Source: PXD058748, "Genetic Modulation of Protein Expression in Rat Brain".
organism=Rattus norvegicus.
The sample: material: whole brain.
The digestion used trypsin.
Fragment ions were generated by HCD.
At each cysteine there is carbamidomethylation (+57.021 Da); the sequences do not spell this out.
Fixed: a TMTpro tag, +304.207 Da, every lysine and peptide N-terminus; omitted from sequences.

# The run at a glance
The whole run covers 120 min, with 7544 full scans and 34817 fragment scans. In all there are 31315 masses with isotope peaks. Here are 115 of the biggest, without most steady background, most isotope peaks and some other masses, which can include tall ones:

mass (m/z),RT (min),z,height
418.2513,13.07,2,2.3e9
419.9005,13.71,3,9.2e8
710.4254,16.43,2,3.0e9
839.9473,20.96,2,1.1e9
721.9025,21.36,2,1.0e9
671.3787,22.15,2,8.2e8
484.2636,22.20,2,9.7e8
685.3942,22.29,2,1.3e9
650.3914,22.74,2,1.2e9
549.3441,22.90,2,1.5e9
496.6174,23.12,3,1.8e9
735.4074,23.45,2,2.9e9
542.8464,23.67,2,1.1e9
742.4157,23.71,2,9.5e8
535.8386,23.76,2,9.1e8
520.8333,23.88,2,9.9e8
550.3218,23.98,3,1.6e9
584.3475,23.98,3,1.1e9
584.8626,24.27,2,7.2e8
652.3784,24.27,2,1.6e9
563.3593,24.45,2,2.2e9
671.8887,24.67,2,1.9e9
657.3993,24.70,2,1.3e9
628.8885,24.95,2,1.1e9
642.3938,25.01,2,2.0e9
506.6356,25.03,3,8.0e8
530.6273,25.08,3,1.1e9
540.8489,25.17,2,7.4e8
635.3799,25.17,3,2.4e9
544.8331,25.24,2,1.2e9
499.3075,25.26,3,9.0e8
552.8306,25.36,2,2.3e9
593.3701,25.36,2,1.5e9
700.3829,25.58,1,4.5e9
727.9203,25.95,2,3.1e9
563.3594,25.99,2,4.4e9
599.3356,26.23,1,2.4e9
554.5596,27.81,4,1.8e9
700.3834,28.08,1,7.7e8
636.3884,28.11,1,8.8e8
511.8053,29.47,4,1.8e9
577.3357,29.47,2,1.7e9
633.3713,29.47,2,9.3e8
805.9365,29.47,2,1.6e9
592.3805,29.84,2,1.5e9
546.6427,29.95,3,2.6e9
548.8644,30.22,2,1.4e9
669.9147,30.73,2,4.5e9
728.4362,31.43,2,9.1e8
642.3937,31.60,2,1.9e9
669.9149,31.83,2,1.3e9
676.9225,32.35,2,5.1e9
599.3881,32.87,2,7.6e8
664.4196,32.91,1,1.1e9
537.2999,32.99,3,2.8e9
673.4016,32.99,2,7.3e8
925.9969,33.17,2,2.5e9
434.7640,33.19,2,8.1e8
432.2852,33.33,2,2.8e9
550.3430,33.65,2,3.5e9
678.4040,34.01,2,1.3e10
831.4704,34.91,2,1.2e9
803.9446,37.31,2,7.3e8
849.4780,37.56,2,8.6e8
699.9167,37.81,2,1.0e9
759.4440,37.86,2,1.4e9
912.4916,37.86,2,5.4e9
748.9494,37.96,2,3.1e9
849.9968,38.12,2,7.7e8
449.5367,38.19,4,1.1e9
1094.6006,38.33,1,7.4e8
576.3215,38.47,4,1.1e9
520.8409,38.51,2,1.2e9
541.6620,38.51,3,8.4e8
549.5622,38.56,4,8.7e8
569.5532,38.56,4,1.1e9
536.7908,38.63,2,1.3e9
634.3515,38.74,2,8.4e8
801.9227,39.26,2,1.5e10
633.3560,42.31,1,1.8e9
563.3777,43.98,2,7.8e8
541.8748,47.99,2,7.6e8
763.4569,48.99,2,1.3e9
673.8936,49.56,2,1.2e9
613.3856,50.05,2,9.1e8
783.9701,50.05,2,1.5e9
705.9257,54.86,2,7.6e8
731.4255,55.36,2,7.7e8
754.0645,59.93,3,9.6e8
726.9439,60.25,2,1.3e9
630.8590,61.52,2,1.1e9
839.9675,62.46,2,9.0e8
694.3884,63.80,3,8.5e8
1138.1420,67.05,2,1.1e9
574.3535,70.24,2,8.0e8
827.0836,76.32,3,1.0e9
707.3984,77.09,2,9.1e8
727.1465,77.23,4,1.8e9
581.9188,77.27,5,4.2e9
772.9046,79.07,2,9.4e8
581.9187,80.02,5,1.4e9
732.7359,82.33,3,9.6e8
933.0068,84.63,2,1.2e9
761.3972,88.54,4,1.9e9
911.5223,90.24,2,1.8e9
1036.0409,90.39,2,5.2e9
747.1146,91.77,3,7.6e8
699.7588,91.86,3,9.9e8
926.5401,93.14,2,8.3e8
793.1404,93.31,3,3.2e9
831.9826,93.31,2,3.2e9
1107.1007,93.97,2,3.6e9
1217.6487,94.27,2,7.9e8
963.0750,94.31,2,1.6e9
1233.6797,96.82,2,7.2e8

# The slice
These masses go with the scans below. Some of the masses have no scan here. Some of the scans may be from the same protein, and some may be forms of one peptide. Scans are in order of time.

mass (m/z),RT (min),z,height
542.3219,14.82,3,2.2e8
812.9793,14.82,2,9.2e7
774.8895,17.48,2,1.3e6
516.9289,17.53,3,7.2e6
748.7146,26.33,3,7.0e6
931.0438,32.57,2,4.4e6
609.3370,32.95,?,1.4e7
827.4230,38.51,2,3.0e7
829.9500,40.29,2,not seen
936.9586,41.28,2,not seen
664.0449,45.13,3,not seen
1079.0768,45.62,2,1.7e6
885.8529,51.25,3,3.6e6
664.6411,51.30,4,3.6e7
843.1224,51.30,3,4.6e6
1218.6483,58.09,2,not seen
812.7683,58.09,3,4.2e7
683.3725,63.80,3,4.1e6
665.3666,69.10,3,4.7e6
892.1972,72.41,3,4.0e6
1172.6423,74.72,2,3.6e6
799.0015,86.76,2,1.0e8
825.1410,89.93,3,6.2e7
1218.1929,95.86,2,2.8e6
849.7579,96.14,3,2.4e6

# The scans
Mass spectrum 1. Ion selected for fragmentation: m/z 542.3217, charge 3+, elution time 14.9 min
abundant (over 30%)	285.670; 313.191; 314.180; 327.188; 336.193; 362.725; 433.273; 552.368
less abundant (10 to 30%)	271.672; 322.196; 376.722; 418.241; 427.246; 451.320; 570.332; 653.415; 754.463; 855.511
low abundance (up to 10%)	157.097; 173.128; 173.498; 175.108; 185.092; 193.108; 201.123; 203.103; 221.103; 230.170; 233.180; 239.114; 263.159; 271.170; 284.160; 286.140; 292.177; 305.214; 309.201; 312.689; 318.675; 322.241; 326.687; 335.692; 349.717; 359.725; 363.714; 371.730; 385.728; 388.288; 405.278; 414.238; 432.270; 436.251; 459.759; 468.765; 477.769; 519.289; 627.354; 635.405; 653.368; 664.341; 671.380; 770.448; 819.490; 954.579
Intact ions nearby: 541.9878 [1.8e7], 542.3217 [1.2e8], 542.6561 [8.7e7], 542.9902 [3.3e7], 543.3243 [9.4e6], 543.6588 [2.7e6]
Best candidate: QHTVTTTTK
Confidence in the match: near certain, 99%
Source protein: Major prion protein (Prnp, P13852)
Fragment annotation: {"173.128": "int(TV-CO)", "175.108": "int(TT-CO)", "185.092": "int(TT-H2O)", "201.123": "int(TV)", "203.103": "int(TT)", "221.103": "int(HT-H2O)", "239.114": "int(HT)", "285.670": "b2^2", "305.214": "tag ion", "327.188": "b3-H2O^2", "336.193": "b3^2", "376.722": "b4-H2O^2", "385.728": "b4^2", "405.278": "a1", "427.246": "b5-H2O^2", "433.273": "b1", "436.251": "b5^2", "451.320": "y1", "477.769": "b6-H2O^2", "552.368": "y2", "570.332": "b2", "635.405": "y3-H2O", "653.368": "b3-H2O", "653.415": "y3", "671.380": "b3", "754.463": "y4", "770.448": "b4", "855.511": "y5", "954.579": "y6"}

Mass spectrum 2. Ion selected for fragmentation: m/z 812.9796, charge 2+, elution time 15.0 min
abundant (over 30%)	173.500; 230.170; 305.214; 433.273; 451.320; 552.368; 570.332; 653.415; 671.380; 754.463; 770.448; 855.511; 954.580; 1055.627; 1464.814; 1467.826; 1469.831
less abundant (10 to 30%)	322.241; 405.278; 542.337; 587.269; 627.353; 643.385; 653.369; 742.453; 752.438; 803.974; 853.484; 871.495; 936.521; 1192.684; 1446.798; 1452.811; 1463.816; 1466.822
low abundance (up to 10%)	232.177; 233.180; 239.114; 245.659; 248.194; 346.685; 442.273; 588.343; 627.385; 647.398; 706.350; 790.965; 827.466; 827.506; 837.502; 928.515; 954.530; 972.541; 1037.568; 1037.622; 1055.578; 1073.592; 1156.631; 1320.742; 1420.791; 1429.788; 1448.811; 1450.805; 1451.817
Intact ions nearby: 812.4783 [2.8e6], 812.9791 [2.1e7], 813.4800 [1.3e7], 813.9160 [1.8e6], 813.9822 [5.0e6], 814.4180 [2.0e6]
Same neutral mass as scan 1, in a different charge state and at about the same time. The peaks in common include scan 1's b3, b4, y1, y2, y3, y4, y5 and y6.
Best candidate: QHTVTTTTK
Confidence in the match: near certain, 99%
Source protein: Major prion protein (Prnp, P13852)
Fragment annotation: {"239.114": "int(HT)", "305.214": "tag ion", "405.278": "a1", "433.273": "b1", "451.320": "y1", "542.337": "a2", "552.368": "y2", "570.332": "b2", "643.385": "a3", "653.369": "b3-H2O", "653.415": "y3", "671.380": "b3", "742.453": "a4", "752.438": "b4-H2O", "754.463": "y4", "770.448": "b4", "803.974": "p-H2O^2", "837.502": "y5-H2O", "853.484": "b5-H2O", "855.511": "y5", "871.495": "b5", "954.530": "b6-H2O", "954.580": "y6", "972.541": "b6", "1037.622": "y7-H2O", "1055.578": "b7-H2O", "1055.627": "y7", "1073.592": "b7", "1156.631": "b8-H2O", "1192.684": "y8"}

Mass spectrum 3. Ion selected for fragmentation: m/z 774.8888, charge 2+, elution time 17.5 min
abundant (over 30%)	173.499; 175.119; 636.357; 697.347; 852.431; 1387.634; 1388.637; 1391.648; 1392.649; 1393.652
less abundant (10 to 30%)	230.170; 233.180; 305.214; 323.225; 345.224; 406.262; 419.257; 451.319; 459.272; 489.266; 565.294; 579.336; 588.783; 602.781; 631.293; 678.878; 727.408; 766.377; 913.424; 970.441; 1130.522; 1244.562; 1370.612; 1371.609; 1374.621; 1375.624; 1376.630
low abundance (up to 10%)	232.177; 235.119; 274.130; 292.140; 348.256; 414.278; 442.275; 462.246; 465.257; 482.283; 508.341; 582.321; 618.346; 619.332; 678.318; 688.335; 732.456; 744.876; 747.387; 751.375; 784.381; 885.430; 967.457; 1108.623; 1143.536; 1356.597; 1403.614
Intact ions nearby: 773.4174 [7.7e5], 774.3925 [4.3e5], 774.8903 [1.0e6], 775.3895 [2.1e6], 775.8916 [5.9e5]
Best candidate: NYDSEGPHGLR
Confidence in the match: near certain, 99%
Source protein: Gamma-glutamylaminecyclotransferase (Ggact, Q4KM86)
Fragment annotation: {"175.119": "y1", "292.140": "int(GPH)", "305.214": "tag ion", "345.224": "y3", "419.257": "b1", "465.257": "y4-NH3", "482.283": "y4", "565.294": "b2-NH3", "579.336": "y5", "582.321": "b2", "602.781": "b8^2", "619.332": "y6-NH3", "631.293": "b9^2", "636.357": "y6", "697.347": "b3", "747.387": "y7-H2O", "766.377": "p-NH3^2", "784.381": "b4", "852.431": "y8", "885.430": "a5", "913.424": "b5", "967.457": "y9", "970.441": "b6", "1130.522": "y10"}

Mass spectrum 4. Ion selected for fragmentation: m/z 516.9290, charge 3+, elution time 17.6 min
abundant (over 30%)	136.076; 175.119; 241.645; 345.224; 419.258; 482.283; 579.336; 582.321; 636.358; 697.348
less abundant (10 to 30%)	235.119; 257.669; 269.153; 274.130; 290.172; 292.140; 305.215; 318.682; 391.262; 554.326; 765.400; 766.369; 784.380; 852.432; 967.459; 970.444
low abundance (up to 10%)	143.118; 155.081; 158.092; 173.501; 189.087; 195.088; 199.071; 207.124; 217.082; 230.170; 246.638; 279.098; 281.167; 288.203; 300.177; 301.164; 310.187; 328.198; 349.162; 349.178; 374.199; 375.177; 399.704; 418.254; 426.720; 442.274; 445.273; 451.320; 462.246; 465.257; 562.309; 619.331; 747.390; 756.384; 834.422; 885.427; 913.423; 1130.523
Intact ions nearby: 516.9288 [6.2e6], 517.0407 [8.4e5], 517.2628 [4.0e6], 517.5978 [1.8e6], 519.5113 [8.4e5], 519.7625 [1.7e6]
The same neutral mass as scan 3, in a different charge state and at about the same time. Recurring here: scan 3's y1, y3, y4, y5, y6, y8, y9 and y10.
Best candidate: NYDSEGPHGLR
Confidence in the match: near certain, 99%
Source protein: Gamma-glutamylaminecyclotransferase (Ggact, Q4KM86)
Fragment annotation: {"136.076": "Y immonium", "155.081": "int(GP)", "158.092": "y1-NH3", "175.119": "y1", "189.087": "int(SE-CO)", "195.088": "int(HG)", "199.071": "int(SE-H2O)", "207.124": "int(PH-CO)", "217.082": "int(SE)", "235.119": "int(PH)", "241.645": "y4^2", "279.098": "int(YD)", "288.203": "y2", "290.172": "y5^2", "292.140": "int(GPH)", "305.215": "tag ion", "318.682": "y6^2", "328.198": "y3-NH3", "345.224": "y3", "349.162": "int(GPHG)", "374.199": "y7-H2O^2", "391.262": "a1", "419.258": "b1", "426.720": "y8^2", "465.257": "y4-NH3", "482.283": "y4", "554.326": "a2", "562.309": "y5-NH3", "579.336": "y5", "582.321": "b2", "619.331": "y6-NH3", "636.358": "y6", "697.348": "b3", "747.390": "y7-H2O", "756.384": "a4", "765.400": "y7", "766.369": "b4-H2O", "784.380": "b4", "834.422": "y8-H2O", "852.432": "y8", "885.427": "a5", "913.423": "b5", "967.459": "y9", "970.444": "b6", "1130.523": "y10"}

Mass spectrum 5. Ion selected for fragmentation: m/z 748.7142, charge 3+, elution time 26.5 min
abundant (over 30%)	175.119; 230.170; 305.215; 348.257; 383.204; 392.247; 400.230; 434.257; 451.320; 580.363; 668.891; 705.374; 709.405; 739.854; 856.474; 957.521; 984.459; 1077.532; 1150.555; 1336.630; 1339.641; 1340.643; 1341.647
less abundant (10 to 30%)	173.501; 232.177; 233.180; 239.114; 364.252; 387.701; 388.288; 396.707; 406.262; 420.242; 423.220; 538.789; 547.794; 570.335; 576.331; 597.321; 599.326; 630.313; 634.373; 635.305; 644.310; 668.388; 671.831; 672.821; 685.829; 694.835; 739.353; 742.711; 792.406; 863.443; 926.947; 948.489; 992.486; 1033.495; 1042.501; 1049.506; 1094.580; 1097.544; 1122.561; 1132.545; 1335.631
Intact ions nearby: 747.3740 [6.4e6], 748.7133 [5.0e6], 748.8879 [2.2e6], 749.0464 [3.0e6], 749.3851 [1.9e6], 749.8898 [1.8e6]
Best candidate: SPSESAEGTHTFEEK
Confidence in the match: near certain, 99%
Source protein: Ran-binding protein 3 (Ranbp3, A0A8I5ZVI9)
Fragment annotation: {"239.114": "int(TH)", "305.215": "tag ion", "364.252": "a1", "392.247": "b1", "451.320": "y1", "538.789": "y6-H2O^2", "547.794": "y6^2", "576.331": "b3", "580.363": "y2", "635.305": "b10-H2O^2", "644.310": "b10^2", "685.829": "b11-H2O^2", "694.835": "b11^2", "705.374": "b4", "709.405": "y3", "742.711": "p-H2O^3", "792.406": "b5", "856.474": "y4", "863.443": "b6", "926.947": "y14^2", "957.521": "y5", "992.486": "b7", "1049.506": "b8", "1094.580": "y6", "1122.561": "p^2", "1132.545": "b9-H2O", "1150.555": "b9"}
Probably co-isolated: DETNYGIPQR (2+), giving y1 175.119, y3 400.230, y5 570.335, y8 948.489, b6 984.459, y9 1077.532, b7 1097.544

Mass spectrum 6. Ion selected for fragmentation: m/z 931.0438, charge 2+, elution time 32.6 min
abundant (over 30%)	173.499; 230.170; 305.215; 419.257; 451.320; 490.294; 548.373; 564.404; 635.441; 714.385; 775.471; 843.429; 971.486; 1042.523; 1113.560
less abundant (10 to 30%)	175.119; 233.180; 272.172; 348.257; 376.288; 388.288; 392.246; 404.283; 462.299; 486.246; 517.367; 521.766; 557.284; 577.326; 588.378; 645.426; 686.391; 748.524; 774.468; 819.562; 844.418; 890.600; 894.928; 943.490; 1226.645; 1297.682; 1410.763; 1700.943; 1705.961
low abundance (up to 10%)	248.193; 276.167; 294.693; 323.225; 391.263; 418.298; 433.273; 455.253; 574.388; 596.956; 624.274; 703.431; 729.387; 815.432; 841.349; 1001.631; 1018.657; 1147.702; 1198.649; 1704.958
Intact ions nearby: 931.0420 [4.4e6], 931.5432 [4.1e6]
Best candidate: NASHEQAAIALK
Confidence in the match: near certain, 99%
Source protein: Disks large homolog 4 (Dlg4, P31016)
Fragment annotation: {"305.215": "tag ion", "391.263": "a1", "419.257": "b1", "451.320": "y1", "462.299": "a2", "486.246": "b6^2", "490.294": "b2", "521.766": "b7^2", "557.284": "b8^2", "564.404": "y2", "577.326": "b3", "635.441": "y3", "686.391": "a4", "714.385": "b4", "748.524": "y4", "815.432": "a5", "819.562": "y5", "843.429": "b5", "890.600": "y6", "943.490": "a6", "971.486": "b6", "1001.631": "y7-NH3", "1018.657": "y7", "1042.523": "b7", "1113.560": "b8", "1147.702": "y8", "1198.649": "a9", "1226.645": "b9", "1297.682": "b10", "1410.763": "b11"}

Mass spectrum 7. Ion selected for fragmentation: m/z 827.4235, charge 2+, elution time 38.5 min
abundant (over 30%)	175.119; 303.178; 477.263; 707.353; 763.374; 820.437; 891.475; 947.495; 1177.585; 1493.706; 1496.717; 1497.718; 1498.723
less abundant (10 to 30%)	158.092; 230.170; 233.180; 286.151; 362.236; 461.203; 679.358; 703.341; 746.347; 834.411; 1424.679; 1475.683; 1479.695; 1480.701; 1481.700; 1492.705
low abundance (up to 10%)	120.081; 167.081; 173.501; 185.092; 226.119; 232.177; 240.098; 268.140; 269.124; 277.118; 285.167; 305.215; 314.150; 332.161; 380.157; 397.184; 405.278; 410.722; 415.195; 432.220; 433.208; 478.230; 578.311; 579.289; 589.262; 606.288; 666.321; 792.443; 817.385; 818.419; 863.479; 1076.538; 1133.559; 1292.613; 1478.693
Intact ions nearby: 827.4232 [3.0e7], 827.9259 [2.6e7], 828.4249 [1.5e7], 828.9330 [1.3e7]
Best candidate: GDTELAPSFEQR
Confidence in the match: near certain, 99%
Source protein: Capping protein regulator and myosin 1 linker 2 (Carmil2, A0A8I6AF10)
Fragment annotation: {"120.081": "F immonium", "158.092": "y1-NH3", "167.081": "int(PS-H2O)", "175.119": "y1", "185.092": "int(PS)", "277.118": "int(FE)", "285.167": "y2-H2O", "286.151": "y2-NH3", "303.178": "y2", "305.215": "tag ion", "314.150": "int(PSF-H2O)", "332.161": "int(PSF)", "362.236": "b1", "415.195": "y3-NH3", "432.220": "y3", "461.203": "int(PSFE)", "477.263": "b2", "578.311": "b3", "579.289": "y4", "589.262": "int(PSFEQ)", "666.321": "y5", "679.358": "a4", "707.353": "b4", "746.347": "y6-NH3", "763.374": "y6", "792.443": "a5", "817.385": "y7-NH3", "818.419": "p-H2O^2", "820.437": "b5", "834.411": "y7", "863.479": "a6", "891.475": "b6", "947.495": "y8", "1076.538": "y9", "1177.585": "y10", "1292.613": "y11"}

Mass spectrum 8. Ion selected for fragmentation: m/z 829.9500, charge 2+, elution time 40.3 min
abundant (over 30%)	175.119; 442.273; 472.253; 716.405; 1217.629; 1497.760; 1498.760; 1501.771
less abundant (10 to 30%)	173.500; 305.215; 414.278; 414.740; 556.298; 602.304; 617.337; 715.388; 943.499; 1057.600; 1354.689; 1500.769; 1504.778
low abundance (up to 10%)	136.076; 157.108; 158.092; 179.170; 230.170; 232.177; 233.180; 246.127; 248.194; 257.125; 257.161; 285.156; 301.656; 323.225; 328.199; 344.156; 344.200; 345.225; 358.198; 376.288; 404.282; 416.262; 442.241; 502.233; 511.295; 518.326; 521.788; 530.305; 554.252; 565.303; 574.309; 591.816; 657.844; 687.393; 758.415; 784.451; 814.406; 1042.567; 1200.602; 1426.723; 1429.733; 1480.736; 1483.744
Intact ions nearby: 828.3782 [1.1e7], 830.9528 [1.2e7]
Best candidate: HCILDVSANAVR
Confidence in the match: near certain, 99%
Source protein: Disks large homolog 4 (Dlg4, P31016)
Fragment annotation: {"157.108": "y1-H2O", "158.092": "y1-NH3", "175.119": "y1", "257.125": "int(ANA)", "257.161": "y2-NH3", "285.156": "int(NAV)", "305.215": "tag ion", "328.199": "y3-NH3", "344.156": "int(SANA)", "345.225": "y3", "414.278": "a1", "442.241": "y4-NH3", "442.273": "b1", "502.233": "int(CILD)", "521.788": "b6^2", "530.305": "y5", "556.298": "b7-H2O^2", "565.303": "b7^2", "574.309": "a2", "591.816": "b8-H2O^2", "602.304": "b2", "617.337": "y6", "657.844": "b9^2", "687.393": "a3", "715.388": "b3", "716.405": "y7", "814.406": "y8-NH3", "943.499": "b5", "1042.567": "b6", "1057.600": "y10", "1200.602": "y11-NH3", "1217.629": "y11"}

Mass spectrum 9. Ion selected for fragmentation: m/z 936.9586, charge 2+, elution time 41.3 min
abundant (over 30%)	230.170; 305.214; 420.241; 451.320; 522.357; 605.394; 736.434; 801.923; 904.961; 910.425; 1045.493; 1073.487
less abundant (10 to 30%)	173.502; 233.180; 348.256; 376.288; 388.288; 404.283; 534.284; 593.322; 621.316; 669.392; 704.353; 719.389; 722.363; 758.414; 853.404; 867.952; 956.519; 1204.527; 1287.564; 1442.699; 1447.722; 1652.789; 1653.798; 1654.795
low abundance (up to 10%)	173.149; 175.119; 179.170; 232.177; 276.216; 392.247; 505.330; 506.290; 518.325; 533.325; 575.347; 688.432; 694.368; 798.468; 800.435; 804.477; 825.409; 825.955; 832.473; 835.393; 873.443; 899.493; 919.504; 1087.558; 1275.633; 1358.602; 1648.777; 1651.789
Best candidate: DNSTMGYMM[+15.9949]AK
Confidence in the match: near certain, 99%
Source protein: Heat shock protein HSP 90-beta (Hsp90ab1, P34058)
Fragment annotation: {"305.214": "tag ion", "392.247": "a1", "420.241": "b1", "451.320": "y1", "505.330": "y2-NH3", "506.290": "a2", "522.357": "y2", "534.284": "b2", "593.322": "a3", "605.394": "y3-CH4SO", "621.316": "b3", "669.392": "y3", "694.368": "a4", "704.353": "b4-H2O", "722.363": "b4", "736.434": "y4-CH4SO", "800.435": "y4", "825.409": "a5", "835.393": "b5-H2O", "853.404": "b5", "899.493": "y5-CH4SO", "904.961": "p-CH4SO^2", "910.425": "b6", "956.519": "y6-CH4SO", "1045.493": "a7", "1073.487": "b7", "1087.558": "y7-CH4SO", "1204.527": "b8", "1275.633": "y9-CH4SO", "1287.564": "b9-CH4SO", "1358.602": "b10-CH4SO"}

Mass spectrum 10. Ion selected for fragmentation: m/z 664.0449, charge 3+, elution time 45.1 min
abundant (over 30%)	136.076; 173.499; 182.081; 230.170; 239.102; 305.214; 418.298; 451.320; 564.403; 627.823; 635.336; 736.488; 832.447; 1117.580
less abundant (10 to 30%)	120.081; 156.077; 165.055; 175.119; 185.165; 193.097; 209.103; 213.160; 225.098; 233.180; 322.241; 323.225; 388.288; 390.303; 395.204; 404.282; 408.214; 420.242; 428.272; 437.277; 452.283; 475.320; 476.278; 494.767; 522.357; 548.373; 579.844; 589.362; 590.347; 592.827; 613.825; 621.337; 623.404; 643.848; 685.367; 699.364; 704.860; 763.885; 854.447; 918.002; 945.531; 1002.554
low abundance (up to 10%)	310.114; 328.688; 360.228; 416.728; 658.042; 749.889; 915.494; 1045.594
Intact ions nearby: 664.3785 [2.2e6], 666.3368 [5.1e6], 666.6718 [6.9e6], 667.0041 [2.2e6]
Best candidate: LGNQDLGDHATLK
Confidence in the match: near certain, 99%
Source protein: Serpin family F member 2 (Serpinf2, A0A8I6AQI7)
Fragment annotation: {"209.103": "int(HA)", "305.214": "tag ion", "310.114": "int(GDH)", "390.303": "a1", "418.298": "b1", "428.272": "y5-H2O^2", "437.277": "y5^2", "451.320": "y1", "475.320": "b2", "564.403": "y2", "579.844": "y8^2", "589.362": "b3", "627.823": "b9^2", "658.042": "p-H2O^3", "704.860": "b11-H2O^2", "736.488": "y4", "749.889": "y11-NH3^2", "832.447": "b5", "945.531": "b6", "1002.554": "b7", "1045.594": "y7", "1117.580": "b8"}

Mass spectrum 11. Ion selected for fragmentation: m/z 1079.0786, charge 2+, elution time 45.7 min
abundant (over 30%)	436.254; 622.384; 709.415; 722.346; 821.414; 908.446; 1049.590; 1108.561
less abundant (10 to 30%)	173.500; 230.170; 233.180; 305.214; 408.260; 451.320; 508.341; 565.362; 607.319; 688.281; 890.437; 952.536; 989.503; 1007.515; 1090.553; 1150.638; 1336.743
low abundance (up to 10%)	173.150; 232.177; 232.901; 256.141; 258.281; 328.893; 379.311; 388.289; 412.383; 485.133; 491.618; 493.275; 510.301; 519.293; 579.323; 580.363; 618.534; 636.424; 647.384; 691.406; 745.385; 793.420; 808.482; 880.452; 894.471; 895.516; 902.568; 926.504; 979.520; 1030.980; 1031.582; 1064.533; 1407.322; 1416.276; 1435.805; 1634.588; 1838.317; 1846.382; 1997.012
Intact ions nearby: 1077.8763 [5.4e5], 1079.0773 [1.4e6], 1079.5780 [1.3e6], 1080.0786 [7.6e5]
Best candidate: MGNDVSVTPGSVSGGGK
Confidence in the match: near certain, 99%
Source protein: Inter-alpha-trypsin inhibitor heavy chain 5 (Itih5, M0RAR2)
Fragment annotation: {"305.214": "tag ion", "408.260": "a1", "436.254": "b1", "451.320": "y1", "493.275": "b2", "508.341": "y2", "565.362": "y3", "579.323": "a3", "607.319": "b3", "622.384": "y4", "691.406": "y5-H2O", "709.415": "y5", "722.346": "b4", "793.420": "a5", "808.482": "y6", "821.414": "b5", "880.452": "a6", "890.437": "b6-H2O", "895.516": "y7", "908.446": "b6", "952.536": "y8", "979.520": "a7", "989.503": "b7-H2O", "1007.515": "b7", "1031.582": "y9-H2O", "1049.590": "y9", "1090.553": "b8-H2O", "1108.561": "b8", "1150.638": "y10", "1336.743": "y12", "1435.805": "y13"}

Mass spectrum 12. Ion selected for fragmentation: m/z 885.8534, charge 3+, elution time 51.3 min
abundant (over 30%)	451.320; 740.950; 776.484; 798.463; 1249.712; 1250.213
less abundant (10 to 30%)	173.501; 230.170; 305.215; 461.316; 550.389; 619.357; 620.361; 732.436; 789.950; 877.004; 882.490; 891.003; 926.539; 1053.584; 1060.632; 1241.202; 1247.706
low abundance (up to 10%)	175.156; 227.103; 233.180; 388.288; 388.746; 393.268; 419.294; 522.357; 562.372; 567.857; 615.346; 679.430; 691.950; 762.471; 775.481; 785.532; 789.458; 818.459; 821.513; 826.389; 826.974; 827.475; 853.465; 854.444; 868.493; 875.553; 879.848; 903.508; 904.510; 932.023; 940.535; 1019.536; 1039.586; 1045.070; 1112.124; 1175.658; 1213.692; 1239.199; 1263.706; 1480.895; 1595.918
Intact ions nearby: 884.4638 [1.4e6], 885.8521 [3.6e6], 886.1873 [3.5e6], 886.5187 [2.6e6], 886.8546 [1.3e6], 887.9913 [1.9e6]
Best candidate: RPLRPQVITDDGQVPEVK
Confidence in the match: near certain, 99%
Source protein: RCG37450, isoform CRA_a (rCG_37450, A6KHF3)
Fragment annotation: {"227.103": "int(PE)", "305.215": "tag ion", "388.746": "y4^2", "451.320": "y1", "461.316": "b1", "550.389": "y2", "567.857": "b7-NH3^2", "679.430": "y3", "732.436": "b10-NH3^2", "740.950": "b10^2", "776.484": "y4", "789.458": "b11-H2O^2", "789.950": "b11-NH3^2", "798.463": "b11^2", "818.459": "b12-NH3^2", "826.974": "b12^2", "827.475": "b12^2 13C", "875.553": "y5", "879.848": "p-H2O^3", "882.490": "b13-NH3^2", "891.003": "b13^2", "932.023": "b14-NH3^2", "940.535": "b14^2", "1045.070": "b16-NH3^2", "1053.584": "b16^2", "1060.632": "y7", "1175.658": "y8", "1480.895": "b10", "1595.918": "b11"}

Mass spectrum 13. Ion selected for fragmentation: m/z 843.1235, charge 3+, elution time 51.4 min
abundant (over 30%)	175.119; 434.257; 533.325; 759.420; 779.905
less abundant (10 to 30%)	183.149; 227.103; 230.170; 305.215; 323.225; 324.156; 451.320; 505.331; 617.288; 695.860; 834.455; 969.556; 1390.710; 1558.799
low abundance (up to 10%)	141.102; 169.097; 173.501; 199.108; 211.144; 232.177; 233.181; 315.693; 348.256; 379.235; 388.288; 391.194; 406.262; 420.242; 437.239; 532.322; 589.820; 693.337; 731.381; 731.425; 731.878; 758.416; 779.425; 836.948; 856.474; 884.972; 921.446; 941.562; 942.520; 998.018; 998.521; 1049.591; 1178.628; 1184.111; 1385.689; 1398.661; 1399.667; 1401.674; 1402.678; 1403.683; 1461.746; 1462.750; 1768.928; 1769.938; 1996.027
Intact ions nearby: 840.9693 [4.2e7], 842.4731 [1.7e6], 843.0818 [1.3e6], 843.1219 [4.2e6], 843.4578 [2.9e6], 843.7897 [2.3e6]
Best candidate: EVPEPLPAPDEKPETDR
Confidence in the match: near certain, 99%
Source protein: [histone H3]-lysine(4) N-methyltransferase (Setd1a, A0A0G2K6T6)
Fragment annotation: {"141.102": "int(PA-CO)", "169.097": "int(PA)", "175.119": "y1", "183.149": "int(PL-CO)", "199.108": "int(PE-CO)", "211.144": "int(PL)", "227.103": "int(PE)", "305.215": "tag ion", "324.156": "int(PEP)", "379.235": "int(PLPA)", "391.194": "y3", "406.262": "a1", "434.257": "b1", "437.239": "int(PEPL)", "505.331": "a2", "533.325": "b2", "589.820": "y7^2", "617.288": "y5", "695.860": "y9^2", "731.381": "y10^2", "731.425": "a4", "731.878": "y10^2 13C", "759.420": "b4", "779.905": "y11^2", "856.474": "b5", "884.972": "y13^2", "941.562": "a6", "942.520": "int(PAPDEK)", "969.556": "b6", "998.018": "y15^2", "998.521": "y15^2 13C", "1049.591": "y6", "1178.628": "y7", "1390.710": "y9", "1461.746": "y10", "1462.750": "y10 13C", "1558.799": "y11", "1768.928": "y13", "1769.938": "y13 13C"}

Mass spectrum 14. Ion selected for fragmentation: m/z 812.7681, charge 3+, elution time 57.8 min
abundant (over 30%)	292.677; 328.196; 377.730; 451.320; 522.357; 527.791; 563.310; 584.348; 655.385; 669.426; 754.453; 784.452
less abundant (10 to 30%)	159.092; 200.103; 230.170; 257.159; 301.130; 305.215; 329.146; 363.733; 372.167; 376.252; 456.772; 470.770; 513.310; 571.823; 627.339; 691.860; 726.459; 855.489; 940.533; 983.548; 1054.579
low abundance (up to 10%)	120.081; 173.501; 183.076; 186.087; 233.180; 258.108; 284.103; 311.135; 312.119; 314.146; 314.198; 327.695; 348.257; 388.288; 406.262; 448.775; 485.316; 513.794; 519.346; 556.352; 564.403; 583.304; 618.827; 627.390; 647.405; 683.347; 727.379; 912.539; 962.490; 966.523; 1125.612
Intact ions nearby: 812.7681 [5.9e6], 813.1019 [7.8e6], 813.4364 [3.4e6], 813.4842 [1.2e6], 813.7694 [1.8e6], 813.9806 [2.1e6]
Best candidate: AHAAVWNAQEAQADFAK
Confidence in the match: near certain, 99%
Source protein: AH receptor-interacting protein (Aip, Q5FWY5)
Fragment annotation: {"120.081": "F immonium", "159.092": "W immonium", "186.087": "int(NA)", "200.103": "int(AQ)", "257.159": "b2^2", "258.108": "int(QE)", "292.677": "b3^2", "301.130": "int(WN)", "305.215": "tag ion", "311.135": "int(AQE-H2O)", "314.146": "int(NAQ)", "328.196": "b4^2", "329.146": "int(AQE)", "348.257": "a1", "372.167": "int(WNA)", "376.252": "b1", "377.730": "b5^2", "451.320": "y1", "470.770": "b6^2", "485.316": "a2", "513.310": "b2", "522.357": "y2", "527.791": "b7^2", "556.352": "a3", "563.310": "b8^2", "584.348": "b3", "618.827": "b9-NH3^2", "627.339": "b9^2", "627.390": "a4", "655.385": "b4", "669.426": "y3", "683.347": "b10-NH3^2", "691.860": "b10^2", "726.459": "a5", "727.379": "b11^2", "754.453": "b5", "784.452": "y4", "855.489": "y5", "912.539": "a6", "940.533": "b6", "962.490": "y15^2", "966.523": "y6-NH3", "983.548": "y6", "1054.579": "b7", "1125.612": "b8"}

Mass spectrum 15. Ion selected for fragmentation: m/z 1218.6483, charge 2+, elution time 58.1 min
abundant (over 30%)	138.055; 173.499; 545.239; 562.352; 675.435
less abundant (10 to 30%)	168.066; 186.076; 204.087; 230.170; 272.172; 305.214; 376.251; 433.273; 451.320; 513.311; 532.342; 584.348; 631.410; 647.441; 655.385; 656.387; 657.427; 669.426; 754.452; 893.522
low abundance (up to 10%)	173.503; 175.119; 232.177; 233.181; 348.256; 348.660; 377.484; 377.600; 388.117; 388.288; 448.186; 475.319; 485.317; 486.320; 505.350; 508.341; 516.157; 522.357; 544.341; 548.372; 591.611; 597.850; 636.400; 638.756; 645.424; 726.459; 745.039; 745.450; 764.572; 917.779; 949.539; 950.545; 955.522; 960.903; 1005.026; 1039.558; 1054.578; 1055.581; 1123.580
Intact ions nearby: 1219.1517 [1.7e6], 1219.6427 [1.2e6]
The same neutral mass as scan 14, at another charge and at about the same time. The peaks in common include scan 14's b2, b3, b4, b5, b7, y1, y2 and y3.
Best candidate: AHAAVWNAQEAQADFAK
Confidence in the match: near certain, 99%
Source protein: AH receptor-interacting protein (Aip, Q5FWY5)
Fragment annotation: {"305.214": "tag ion", "348.256": "a1", "376.251": "b1", "451.320": "y1", "485.317": "a2", "513.311": "b2", "522.357": "y2", "584.348": "b3", "655.385": "b4", "669.426": "y3", "726.459": "a5", "754.452": "b5", "1054.578": "b7"}

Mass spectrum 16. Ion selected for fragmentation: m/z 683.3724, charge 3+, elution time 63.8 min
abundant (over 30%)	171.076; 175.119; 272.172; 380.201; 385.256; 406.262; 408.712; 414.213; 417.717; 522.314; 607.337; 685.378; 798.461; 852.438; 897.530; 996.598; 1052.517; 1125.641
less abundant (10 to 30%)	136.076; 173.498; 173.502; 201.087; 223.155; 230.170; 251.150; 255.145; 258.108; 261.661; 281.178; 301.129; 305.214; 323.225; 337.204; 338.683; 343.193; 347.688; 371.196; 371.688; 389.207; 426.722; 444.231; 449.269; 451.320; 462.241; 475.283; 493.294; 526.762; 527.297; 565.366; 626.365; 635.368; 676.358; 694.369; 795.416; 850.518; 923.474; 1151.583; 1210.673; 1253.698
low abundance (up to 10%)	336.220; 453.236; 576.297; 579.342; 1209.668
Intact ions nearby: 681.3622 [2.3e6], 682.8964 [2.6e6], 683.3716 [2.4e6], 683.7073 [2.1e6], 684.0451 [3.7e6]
Best candidate: TSNSTGAEVVLYHLPR
Confidence in the match: near certain, 99%
Source protein: Regulator of MON1-CCZ1 complex (Rmc1, Q5PPI8)
Fragment annotation: {"136.076": "Y immonium", "175.119": "y1", "201.087": "int(AE)", "223.155": "int(HL-CO)", "251.150": "int(HL)", "255.145": "y2-NH3", "258.108": "int(GAE)", "261.661": "y4^2", "272.172": "y2", "301.129": "int(YH)", "305.214": "tag ion", "343.193": "y5^2", "385.256": "y3", "406.262": "b1", "414.213": "int(LYH)", "449.269": "y7^2", "475.283": "b2-H2O", "493.294": "b2", "522.314": "y4", "527.297": "int(LYHL)", "579.342": "a3", "607.337": "b3", "676.358": "b4-H2O", "685.378": "y5", "694.369": "b4", "795.416": "b5", "798.461": "y6", "852.438": "b6", "897.530": "y7", "923.474": "b7", "996.598": "y8", "1052.517": "b8", "1125.641": "y9", "1151.583": "b9", "1253.698": "y11"}

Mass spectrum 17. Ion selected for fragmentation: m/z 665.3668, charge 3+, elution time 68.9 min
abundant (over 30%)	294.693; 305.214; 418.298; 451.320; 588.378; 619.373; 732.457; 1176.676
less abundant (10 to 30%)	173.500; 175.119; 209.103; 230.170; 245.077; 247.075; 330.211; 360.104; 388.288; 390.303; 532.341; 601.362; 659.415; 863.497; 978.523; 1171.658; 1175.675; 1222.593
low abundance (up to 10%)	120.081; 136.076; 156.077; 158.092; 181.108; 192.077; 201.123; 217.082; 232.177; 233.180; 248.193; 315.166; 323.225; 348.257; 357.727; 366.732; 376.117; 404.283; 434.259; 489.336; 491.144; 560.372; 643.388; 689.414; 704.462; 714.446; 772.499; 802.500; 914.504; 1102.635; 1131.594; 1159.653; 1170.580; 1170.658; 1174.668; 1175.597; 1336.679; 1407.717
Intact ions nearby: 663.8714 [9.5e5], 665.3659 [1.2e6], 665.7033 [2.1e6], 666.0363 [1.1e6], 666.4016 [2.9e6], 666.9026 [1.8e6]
Best candidate: INSLMDEDIAHK
Confidence in the match: near certain, 99%
Source protein: Glutamate receptor ionotropic, delta-1 (Grid1, Q62640)
Fragment annotation: {"181.108": "int(AH-CO)", "201.123": "int(SL)", "209.103": "int(AH)", "217.082": "int(DE-CO)", "245.077": "int(DE)", "247.075": "int(MD)", "294.693": "y2^2", "305.214": "tag ion", "315.166": "int(NSL)", "330.211": "y3^2", "360.104": "int(DED)", "376.117": "int(MDE)", "390.303": "a1", "418.298": "b1", "451.320": "y1", "491.144": "int(MDED)", "532.341": "b2", "588.378": "y2", "601.362": "b3-H2O", "619.373": "b3", "659.415": "y3", "704.462": "a4", "714.446": "b4-H2O", "732.457": "b4", "772.499": "y4", "863.497": "b5", "978.523": "b6", "1131.594": "y7", "1222.593": "b8"}

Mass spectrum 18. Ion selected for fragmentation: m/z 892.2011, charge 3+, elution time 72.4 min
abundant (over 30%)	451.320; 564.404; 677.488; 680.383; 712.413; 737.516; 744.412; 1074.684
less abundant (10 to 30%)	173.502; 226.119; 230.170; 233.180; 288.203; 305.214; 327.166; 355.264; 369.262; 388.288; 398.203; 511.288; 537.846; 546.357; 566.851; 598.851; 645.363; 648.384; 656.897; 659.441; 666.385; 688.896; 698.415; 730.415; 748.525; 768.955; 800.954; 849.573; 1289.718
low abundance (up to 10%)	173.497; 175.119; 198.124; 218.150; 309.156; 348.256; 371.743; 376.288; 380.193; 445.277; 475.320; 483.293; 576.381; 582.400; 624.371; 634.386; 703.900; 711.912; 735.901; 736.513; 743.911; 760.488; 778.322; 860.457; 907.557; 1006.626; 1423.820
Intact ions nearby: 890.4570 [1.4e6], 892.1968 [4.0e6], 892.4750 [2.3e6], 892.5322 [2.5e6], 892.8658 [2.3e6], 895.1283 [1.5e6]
Best candidate: KPM[+15.9949]TNYQIPQTALLK
Confidence in the match: near certain, 99%
Source protein: Vacuolar protein sorting-associated protein 52 homolog (Vps52, O55166)
Fragment annotation: {"198.124": "int(PQ-CO)", "226.119": "int(PQ)", "305.214": "tag ion", "309.156": "int(PQT-H2O)", "327.166": "int(PQT)", "369.262": "b1^2", "398.203": "int(PQTA)", "451.320": "y1", "511.288": "int(PQTAL)", "537.846": "y7^2", "564.404": "y2", "598.851": "b5^2", "624.371": "int(PQTALL)", "677.488": "y3", "680.383": "b6^2", "735.901": "b7-NH3^2", "737.516": "b1", "744.412": "b7^2", "748.525": "y4", "800.954": "b8^2", "849.573": "y5", "1074.684": "y7", "1423.820": "b7-CH4SO"}

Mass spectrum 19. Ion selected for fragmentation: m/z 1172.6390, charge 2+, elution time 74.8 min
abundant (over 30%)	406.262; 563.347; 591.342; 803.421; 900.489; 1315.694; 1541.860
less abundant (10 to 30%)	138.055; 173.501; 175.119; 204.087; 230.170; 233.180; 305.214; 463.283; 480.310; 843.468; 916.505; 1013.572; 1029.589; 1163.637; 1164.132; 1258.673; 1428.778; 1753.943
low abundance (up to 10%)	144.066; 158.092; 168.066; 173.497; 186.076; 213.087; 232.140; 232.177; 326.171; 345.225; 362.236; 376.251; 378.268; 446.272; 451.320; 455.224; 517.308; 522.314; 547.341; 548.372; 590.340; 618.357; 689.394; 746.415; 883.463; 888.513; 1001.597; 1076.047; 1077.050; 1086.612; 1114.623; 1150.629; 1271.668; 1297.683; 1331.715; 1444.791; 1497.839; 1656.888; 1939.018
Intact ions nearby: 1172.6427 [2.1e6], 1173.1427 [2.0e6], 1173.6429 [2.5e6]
Best candidate: TGQPDLLGSGTLGPGATATLGR
Confidence in the match: near certain, 99%
Source protein: Eva-1 homolog B (Eva1b, A0A8I6AD57)
Fragment annotation: {"158.092": "y1-NH3", "175.119": "y1", "213.087": "int(PD)", "232.140": "y2", "305.214": "tag ion", "326.171": "int(PDL)", "345.225": "y3", "378.268": "a1", "406.262": "b1", "446.272": "y4", "463.283": "b2", "517.308": "y5", "563.347": "a3", "591.342": "b3", "618.357": "y6", "689.394": "y7", "746.415": "y8", "803.421": "b5", "843.468": "y9", "883.463": "y10-NH3", "888.513": "a6", "900.489": "y10", "916.505": "b6", "1001.597": "a7", "1013.572": "y11", "1029.589": "b7", "1086.612": "b8", "1114.623": "y12", "1163.637": "p-H2O^2", "1164.132": "p-NH3^2", "1258.673": "y14", "1297.683": "y15-H2O", "1315.694": "y15", "1331.715": "b11", "1428.778": "y16", "1444.791": "b12", "1541.860": "y17", "1656.888": "y18", "1753.943": "y19", "1939.018": "y21"}

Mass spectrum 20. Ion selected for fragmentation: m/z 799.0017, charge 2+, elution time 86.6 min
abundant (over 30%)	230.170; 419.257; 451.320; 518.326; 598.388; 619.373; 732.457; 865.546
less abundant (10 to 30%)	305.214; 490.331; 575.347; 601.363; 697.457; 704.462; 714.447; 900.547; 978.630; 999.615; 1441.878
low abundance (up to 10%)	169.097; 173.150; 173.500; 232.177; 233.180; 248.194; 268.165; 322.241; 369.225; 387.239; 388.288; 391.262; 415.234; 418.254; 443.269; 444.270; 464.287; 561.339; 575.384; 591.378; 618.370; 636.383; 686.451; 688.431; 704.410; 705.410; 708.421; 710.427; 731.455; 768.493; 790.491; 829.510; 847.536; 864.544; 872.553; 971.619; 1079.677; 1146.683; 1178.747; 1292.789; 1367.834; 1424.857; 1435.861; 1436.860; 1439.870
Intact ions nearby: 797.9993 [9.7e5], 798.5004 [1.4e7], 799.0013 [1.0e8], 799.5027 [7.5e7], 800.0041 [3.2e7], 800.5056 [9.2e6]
Best candidate: NVTLPAVFK
Confidence in the match: near certain, 99%
Source protein: Large ribosomal subunit protein uL4 (Rpl4, P50878)
Fragment annotation: {"169.097": "int(PA)", "268.165": "int(PAV)", "305.214": "tag ion", "391.262": "a1", "415.234": "int(PAVF)", "419.257": "b1", "451.320": "y1", "490.331": "a2", "518.326": "b2", "591.378": "a3", "598.388": "y2", "601.363": "b3-H2O", "619.373": "b3", "697.457": "y3", "704.462": "a4", "714.447": "b4-H2O", "732.457": "b4", "768.493": "y4", "790.491": "p-NH3^2", "829.510": "b5", "865.546": "y5", "872.553": "a6", "900.547": "b6", "971.619": "a7", "978.630": "y6", "999.615": "b7", "1079.677": "y7", "1146.683": "b8", "1178.747": "y8"}

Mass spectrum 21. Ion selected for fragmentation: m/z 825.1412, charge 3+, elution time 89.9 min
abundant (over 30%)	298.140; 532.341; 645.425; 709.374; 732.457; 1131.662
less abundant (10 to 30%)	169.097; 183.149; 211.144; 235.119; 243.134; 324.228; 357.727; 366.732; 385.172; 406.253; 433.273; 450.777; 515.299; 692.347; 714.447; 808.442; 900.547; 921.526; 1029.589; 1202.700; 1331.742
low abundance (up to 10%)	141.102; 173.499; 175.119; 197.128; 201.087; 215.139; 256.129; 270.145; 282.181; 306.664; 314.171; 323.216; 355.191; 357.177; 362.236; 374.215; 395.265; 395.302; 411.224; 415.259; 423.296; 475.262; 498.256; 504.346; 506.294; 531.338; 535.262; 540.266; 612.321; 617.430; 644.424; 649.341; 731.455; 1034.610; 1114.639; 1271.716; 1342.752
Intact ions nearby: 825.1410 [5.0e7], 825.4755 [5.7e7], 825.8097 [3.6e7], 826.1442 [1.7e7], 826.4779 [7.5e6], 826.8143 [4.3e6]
Best candidate: GAVISPAELEAPILVPHTAQR
Confidence in the match: near certain, 99%
Source protein: Vacuolar protein sorting-associated protein 52 homolog (Vps52, O55166)
Fragment annotation: {"141.102": "int(PA-CO)", "169.097": "int(PA)", "175.119": "y1", "183.149": "int(PI-CO)", "197.128": "int(VP)", "201.087": "int(AE)", "211.144": "int(PI)", "215.139": "int(EL-CO)", "235.119": "int(PH)", "243.134": "int(EL)", "256.129": "int(SPA)", "282.181": "int(API)", "298.140": "int(PAE)", "306.664": "y5^2", "314.171": "int(AEL)", "324.228": "int(PIL)", "355.191": "y6^2", "362.236": "b1", "374.215": "y3", "385.172": "int(SPAE)", "395.265": "int(APIL)", "411.224": "int(PAEL)", "415.259": "b2-H2O", "423.296": "int(PILV)", "433.273": "b2", "475.262": "y4", "504.346": "a3", "532.341": "b3", "535.262": "int(PHTAQ)", "540.266": "int(PAELE)", "612.321": "y5", "617.430": "a4", "645.425": "b4", "692.347": "y6-NH3", "709.374": "y6", "714.447": "b5-H2O", "732.457": "b5", "808.442": "y7", "900.547": "b7", "921.526": "y8", "1029.589": "b8", "1034.610": "y9", "1114.639": "y10-NH3", "1131.662": "y10", "1202.700": "y11", "1271.716": "b10", "1331.742": "y12", "1342.752": "b11"}

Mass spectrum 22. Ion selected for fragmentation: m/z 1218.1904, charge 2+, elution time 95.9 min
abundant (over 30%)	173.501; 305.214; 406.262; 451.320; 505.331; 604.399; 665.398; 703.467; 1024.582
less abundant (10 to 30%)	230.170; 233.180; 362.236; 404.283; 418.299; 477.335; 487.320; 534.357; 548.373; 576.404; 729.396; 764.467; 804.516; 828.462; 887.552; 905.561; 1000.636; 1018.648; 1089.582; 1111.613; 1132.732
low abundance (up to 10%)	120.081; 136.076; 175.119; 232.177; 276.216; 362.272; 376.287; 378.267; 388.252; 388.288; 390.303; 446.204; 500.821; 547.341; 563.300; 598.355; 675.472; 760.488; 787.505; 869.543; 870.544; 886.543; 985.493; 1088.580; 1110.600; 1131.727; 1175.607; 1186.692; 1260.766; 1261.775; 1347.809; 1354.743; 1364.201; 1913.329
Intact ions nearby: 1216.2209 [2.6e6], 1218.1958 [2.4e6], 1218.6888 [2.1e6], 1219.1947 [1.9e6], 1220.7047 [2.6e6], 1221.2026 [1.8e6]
Best candidate: TVVVTTILESPYVMM[+15.9949]K
Confidence in the match: very likely, 95%
Source protein: Isoform Flip of Glutamate receptor 2 (Gria2, P19491-2) (or a close relative)
Fragment annotation: {"136.076": "Y immonium", "305.214": "tag ion", "378.267": "a1", "406.262": "b1", "451.320": "y1", "477.335": "a2", "487.320": "b2-H2O", "505.331": "b2", "534.357": "y2-CH4SO", "576.404": "a3", "598.355": "y2", "604.399": "b3", "665.398": "y3-CH4SO", "675.472": "a4", "703.467": "b4", "729.396": "y3", "764.467": "y4-CH4SO", "804.516": "b5", "828.462": "y4", "887.552": "b6-H2O", "905.561": "b6", "1000.636": "b7-H2O", "1018.648": "b7", "1024.582": "y6-CH4SO", "1088.580": "y6", "1111.613": "y7-CH4SO", "1131.727": "b8", "1175.607": "y7", "1260.766": "b9", "1261.775": "b9 13C", "1347.809": "b10"}

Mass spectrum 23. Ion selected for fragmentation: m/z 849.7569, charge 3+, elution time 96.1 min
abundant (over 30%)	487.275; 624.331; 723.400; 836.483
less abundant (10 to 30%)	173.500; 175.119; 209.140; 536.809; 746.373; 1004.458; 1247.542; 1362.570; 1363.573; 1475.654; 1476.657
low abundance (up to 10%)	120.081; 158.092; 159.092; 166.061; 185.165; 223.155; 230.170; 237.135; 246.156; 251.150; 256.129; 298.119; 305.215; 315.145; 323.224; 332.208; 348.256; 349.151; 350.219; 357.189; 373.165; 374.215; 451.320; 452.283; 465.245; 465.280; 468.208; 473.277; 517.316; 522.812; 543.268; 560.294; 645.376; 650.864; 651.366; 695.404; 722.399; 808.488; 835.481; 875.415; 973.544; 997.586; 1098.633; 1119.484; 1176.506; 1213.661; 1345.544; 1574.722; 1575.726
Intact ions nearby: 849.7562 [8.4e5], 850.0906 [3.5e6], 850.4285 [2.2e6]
Best candidate: FGDVLHVIDAGDEEWWQAR
Confidence in the match: near certain, 99%
Source protein: Disks large homolog 4 (Dlg4, P31016)
Fragment annotation: {"120.081": "F immonium", "158.092": "y1-NH3", "159.092": "W immonium", "175.119": "y1", "209.140": "int(HV-CO)", "223.155": "int(LH-CO)", "237.135": "int(HV)", "246.156": "y2", "251.150": "int(LH)", "305.215": "tag ion", "315.145": "int(WQ)", "350.219": "int(VLH)", "357.189": "y3-NH3", "373.165": "int(WW)", "374.215": "y3", "452.283": "b1", "465.245": "int(DVLH)", "487.275": "b6^2", "536.809": "b7^2", "543.268": "y4-NH3", "560.294": "y4", "624.331": "b3", "650.864": "b9^2", "651.366": "b9^2 13C", "695.404": "a4", "723.400": "b4", "746.373": "y5", "808.488": "a5", "836.483": "b5", "875.415": "y6", "973.544": "b6", "1004.458": "y7", "1119.484": "y8", "1176.506": "y9", "1247.542": "y10", "1345.544": "y11-NH3", "1362.570": "y11", "1363.573": "y11 13C", "1475.654": "y12", "1476.657": "y12 13C", "1574.722": "y13", "1575.726": "y13 13C"}

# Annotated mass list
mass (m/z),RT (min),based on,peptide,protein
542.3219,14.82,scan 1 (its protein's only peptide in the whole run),QHTVTTTTK,Prnp (rests on one peptide)
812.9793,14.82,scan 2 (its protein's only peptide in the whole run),QHTVTTTTK,Prnp (rests on one peptide)
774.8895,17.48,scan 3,NYDSEGPHGLR,Ggact
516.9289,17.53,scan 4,NYDSEGPHGLR,Ggact
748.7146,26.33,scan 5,SPSESAEGTHTFEEK,Ranbp3
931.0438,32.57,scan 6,NASHEQAAIALK,Dlg4
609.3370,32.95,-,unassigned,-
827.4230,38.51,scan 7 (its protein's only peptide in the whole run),GDTELAPSFEQR,Carmil2 (rests on one peptide)
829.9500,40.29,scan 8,HCILDVSANAVR,Dlg4
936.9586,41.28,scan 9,DNSTMGYMM[+15.9949]AK,Hsp90ab1
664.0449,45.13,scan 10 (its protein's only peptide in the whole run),LGNQDLGDHATLK,Serpinf2 (rests on one peptide)
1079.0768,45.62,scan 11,MGNDVSVTPGSVSGGGK,Itih5
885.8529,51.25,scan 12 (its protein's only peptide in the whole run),RPLRPQVITDDGQVPEVK,"RCG37450, isoform CRA_a (A6KHF3) (rests on one peptide)"
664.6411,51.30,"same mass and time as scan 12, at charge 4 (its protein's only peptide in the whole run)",RPLRPQVITDDGQVPEVK,"RCG37450, isoform CRA_a (A6KHF3) (rests on one peptide)"
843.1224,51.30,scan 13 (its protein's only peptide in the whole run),EVPEPLPAPDEKPETDR,Setd1a (rests on one peptide)
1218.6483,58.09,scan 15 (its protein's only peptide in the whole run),AHAAVWNAQEAQADFAK,Aip (rests on one peptide)
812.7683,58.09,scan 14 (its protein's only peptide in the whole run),AHAAVWNAQEAQADFAK,Aip (rests on one peptide)
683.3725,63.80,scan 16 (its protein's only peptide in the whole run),TSNSTGAEVVLYHLPR,Rmc1 (rests on one peptide)
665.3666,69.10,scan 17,INSLMDEDIAHK,Grid1
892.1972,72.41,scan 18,KPM[+15.9949]TNYQIPQTALLK,Vps52
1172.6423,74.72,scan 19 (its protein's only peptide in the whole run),TGQPDLLGSGTLGPGATATLGR,Eva1b (rests on one peptide)
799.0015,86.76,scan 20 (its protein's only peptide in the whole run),NVTLPAVFK,Rpl4 (rests on one peptide)
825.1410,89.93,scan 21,GAVISPAELEAPILVPHTAQR,Vps52
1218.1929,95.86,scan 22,TVVVTTILESPYVMM[+15.9949]K,Gria2 (or a close relative)
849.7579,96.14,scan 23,FGDVLHVIDAGDEEWWQAR,Dlg4

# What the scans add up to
- Scans 6, 8 and 23: 3 peptides of Disks large homolog 4 (Dlg4, P31016). These scans cover residues 369-380, 456-474 and 625-636 of its 724 residues.
- Scans 18 and 21: 2 peptides of Vacuolar protein sorting-associated protein 52 homolog (Vps52, O55166). These scans cover residues 251-265 and 351-371 of its 723 residues.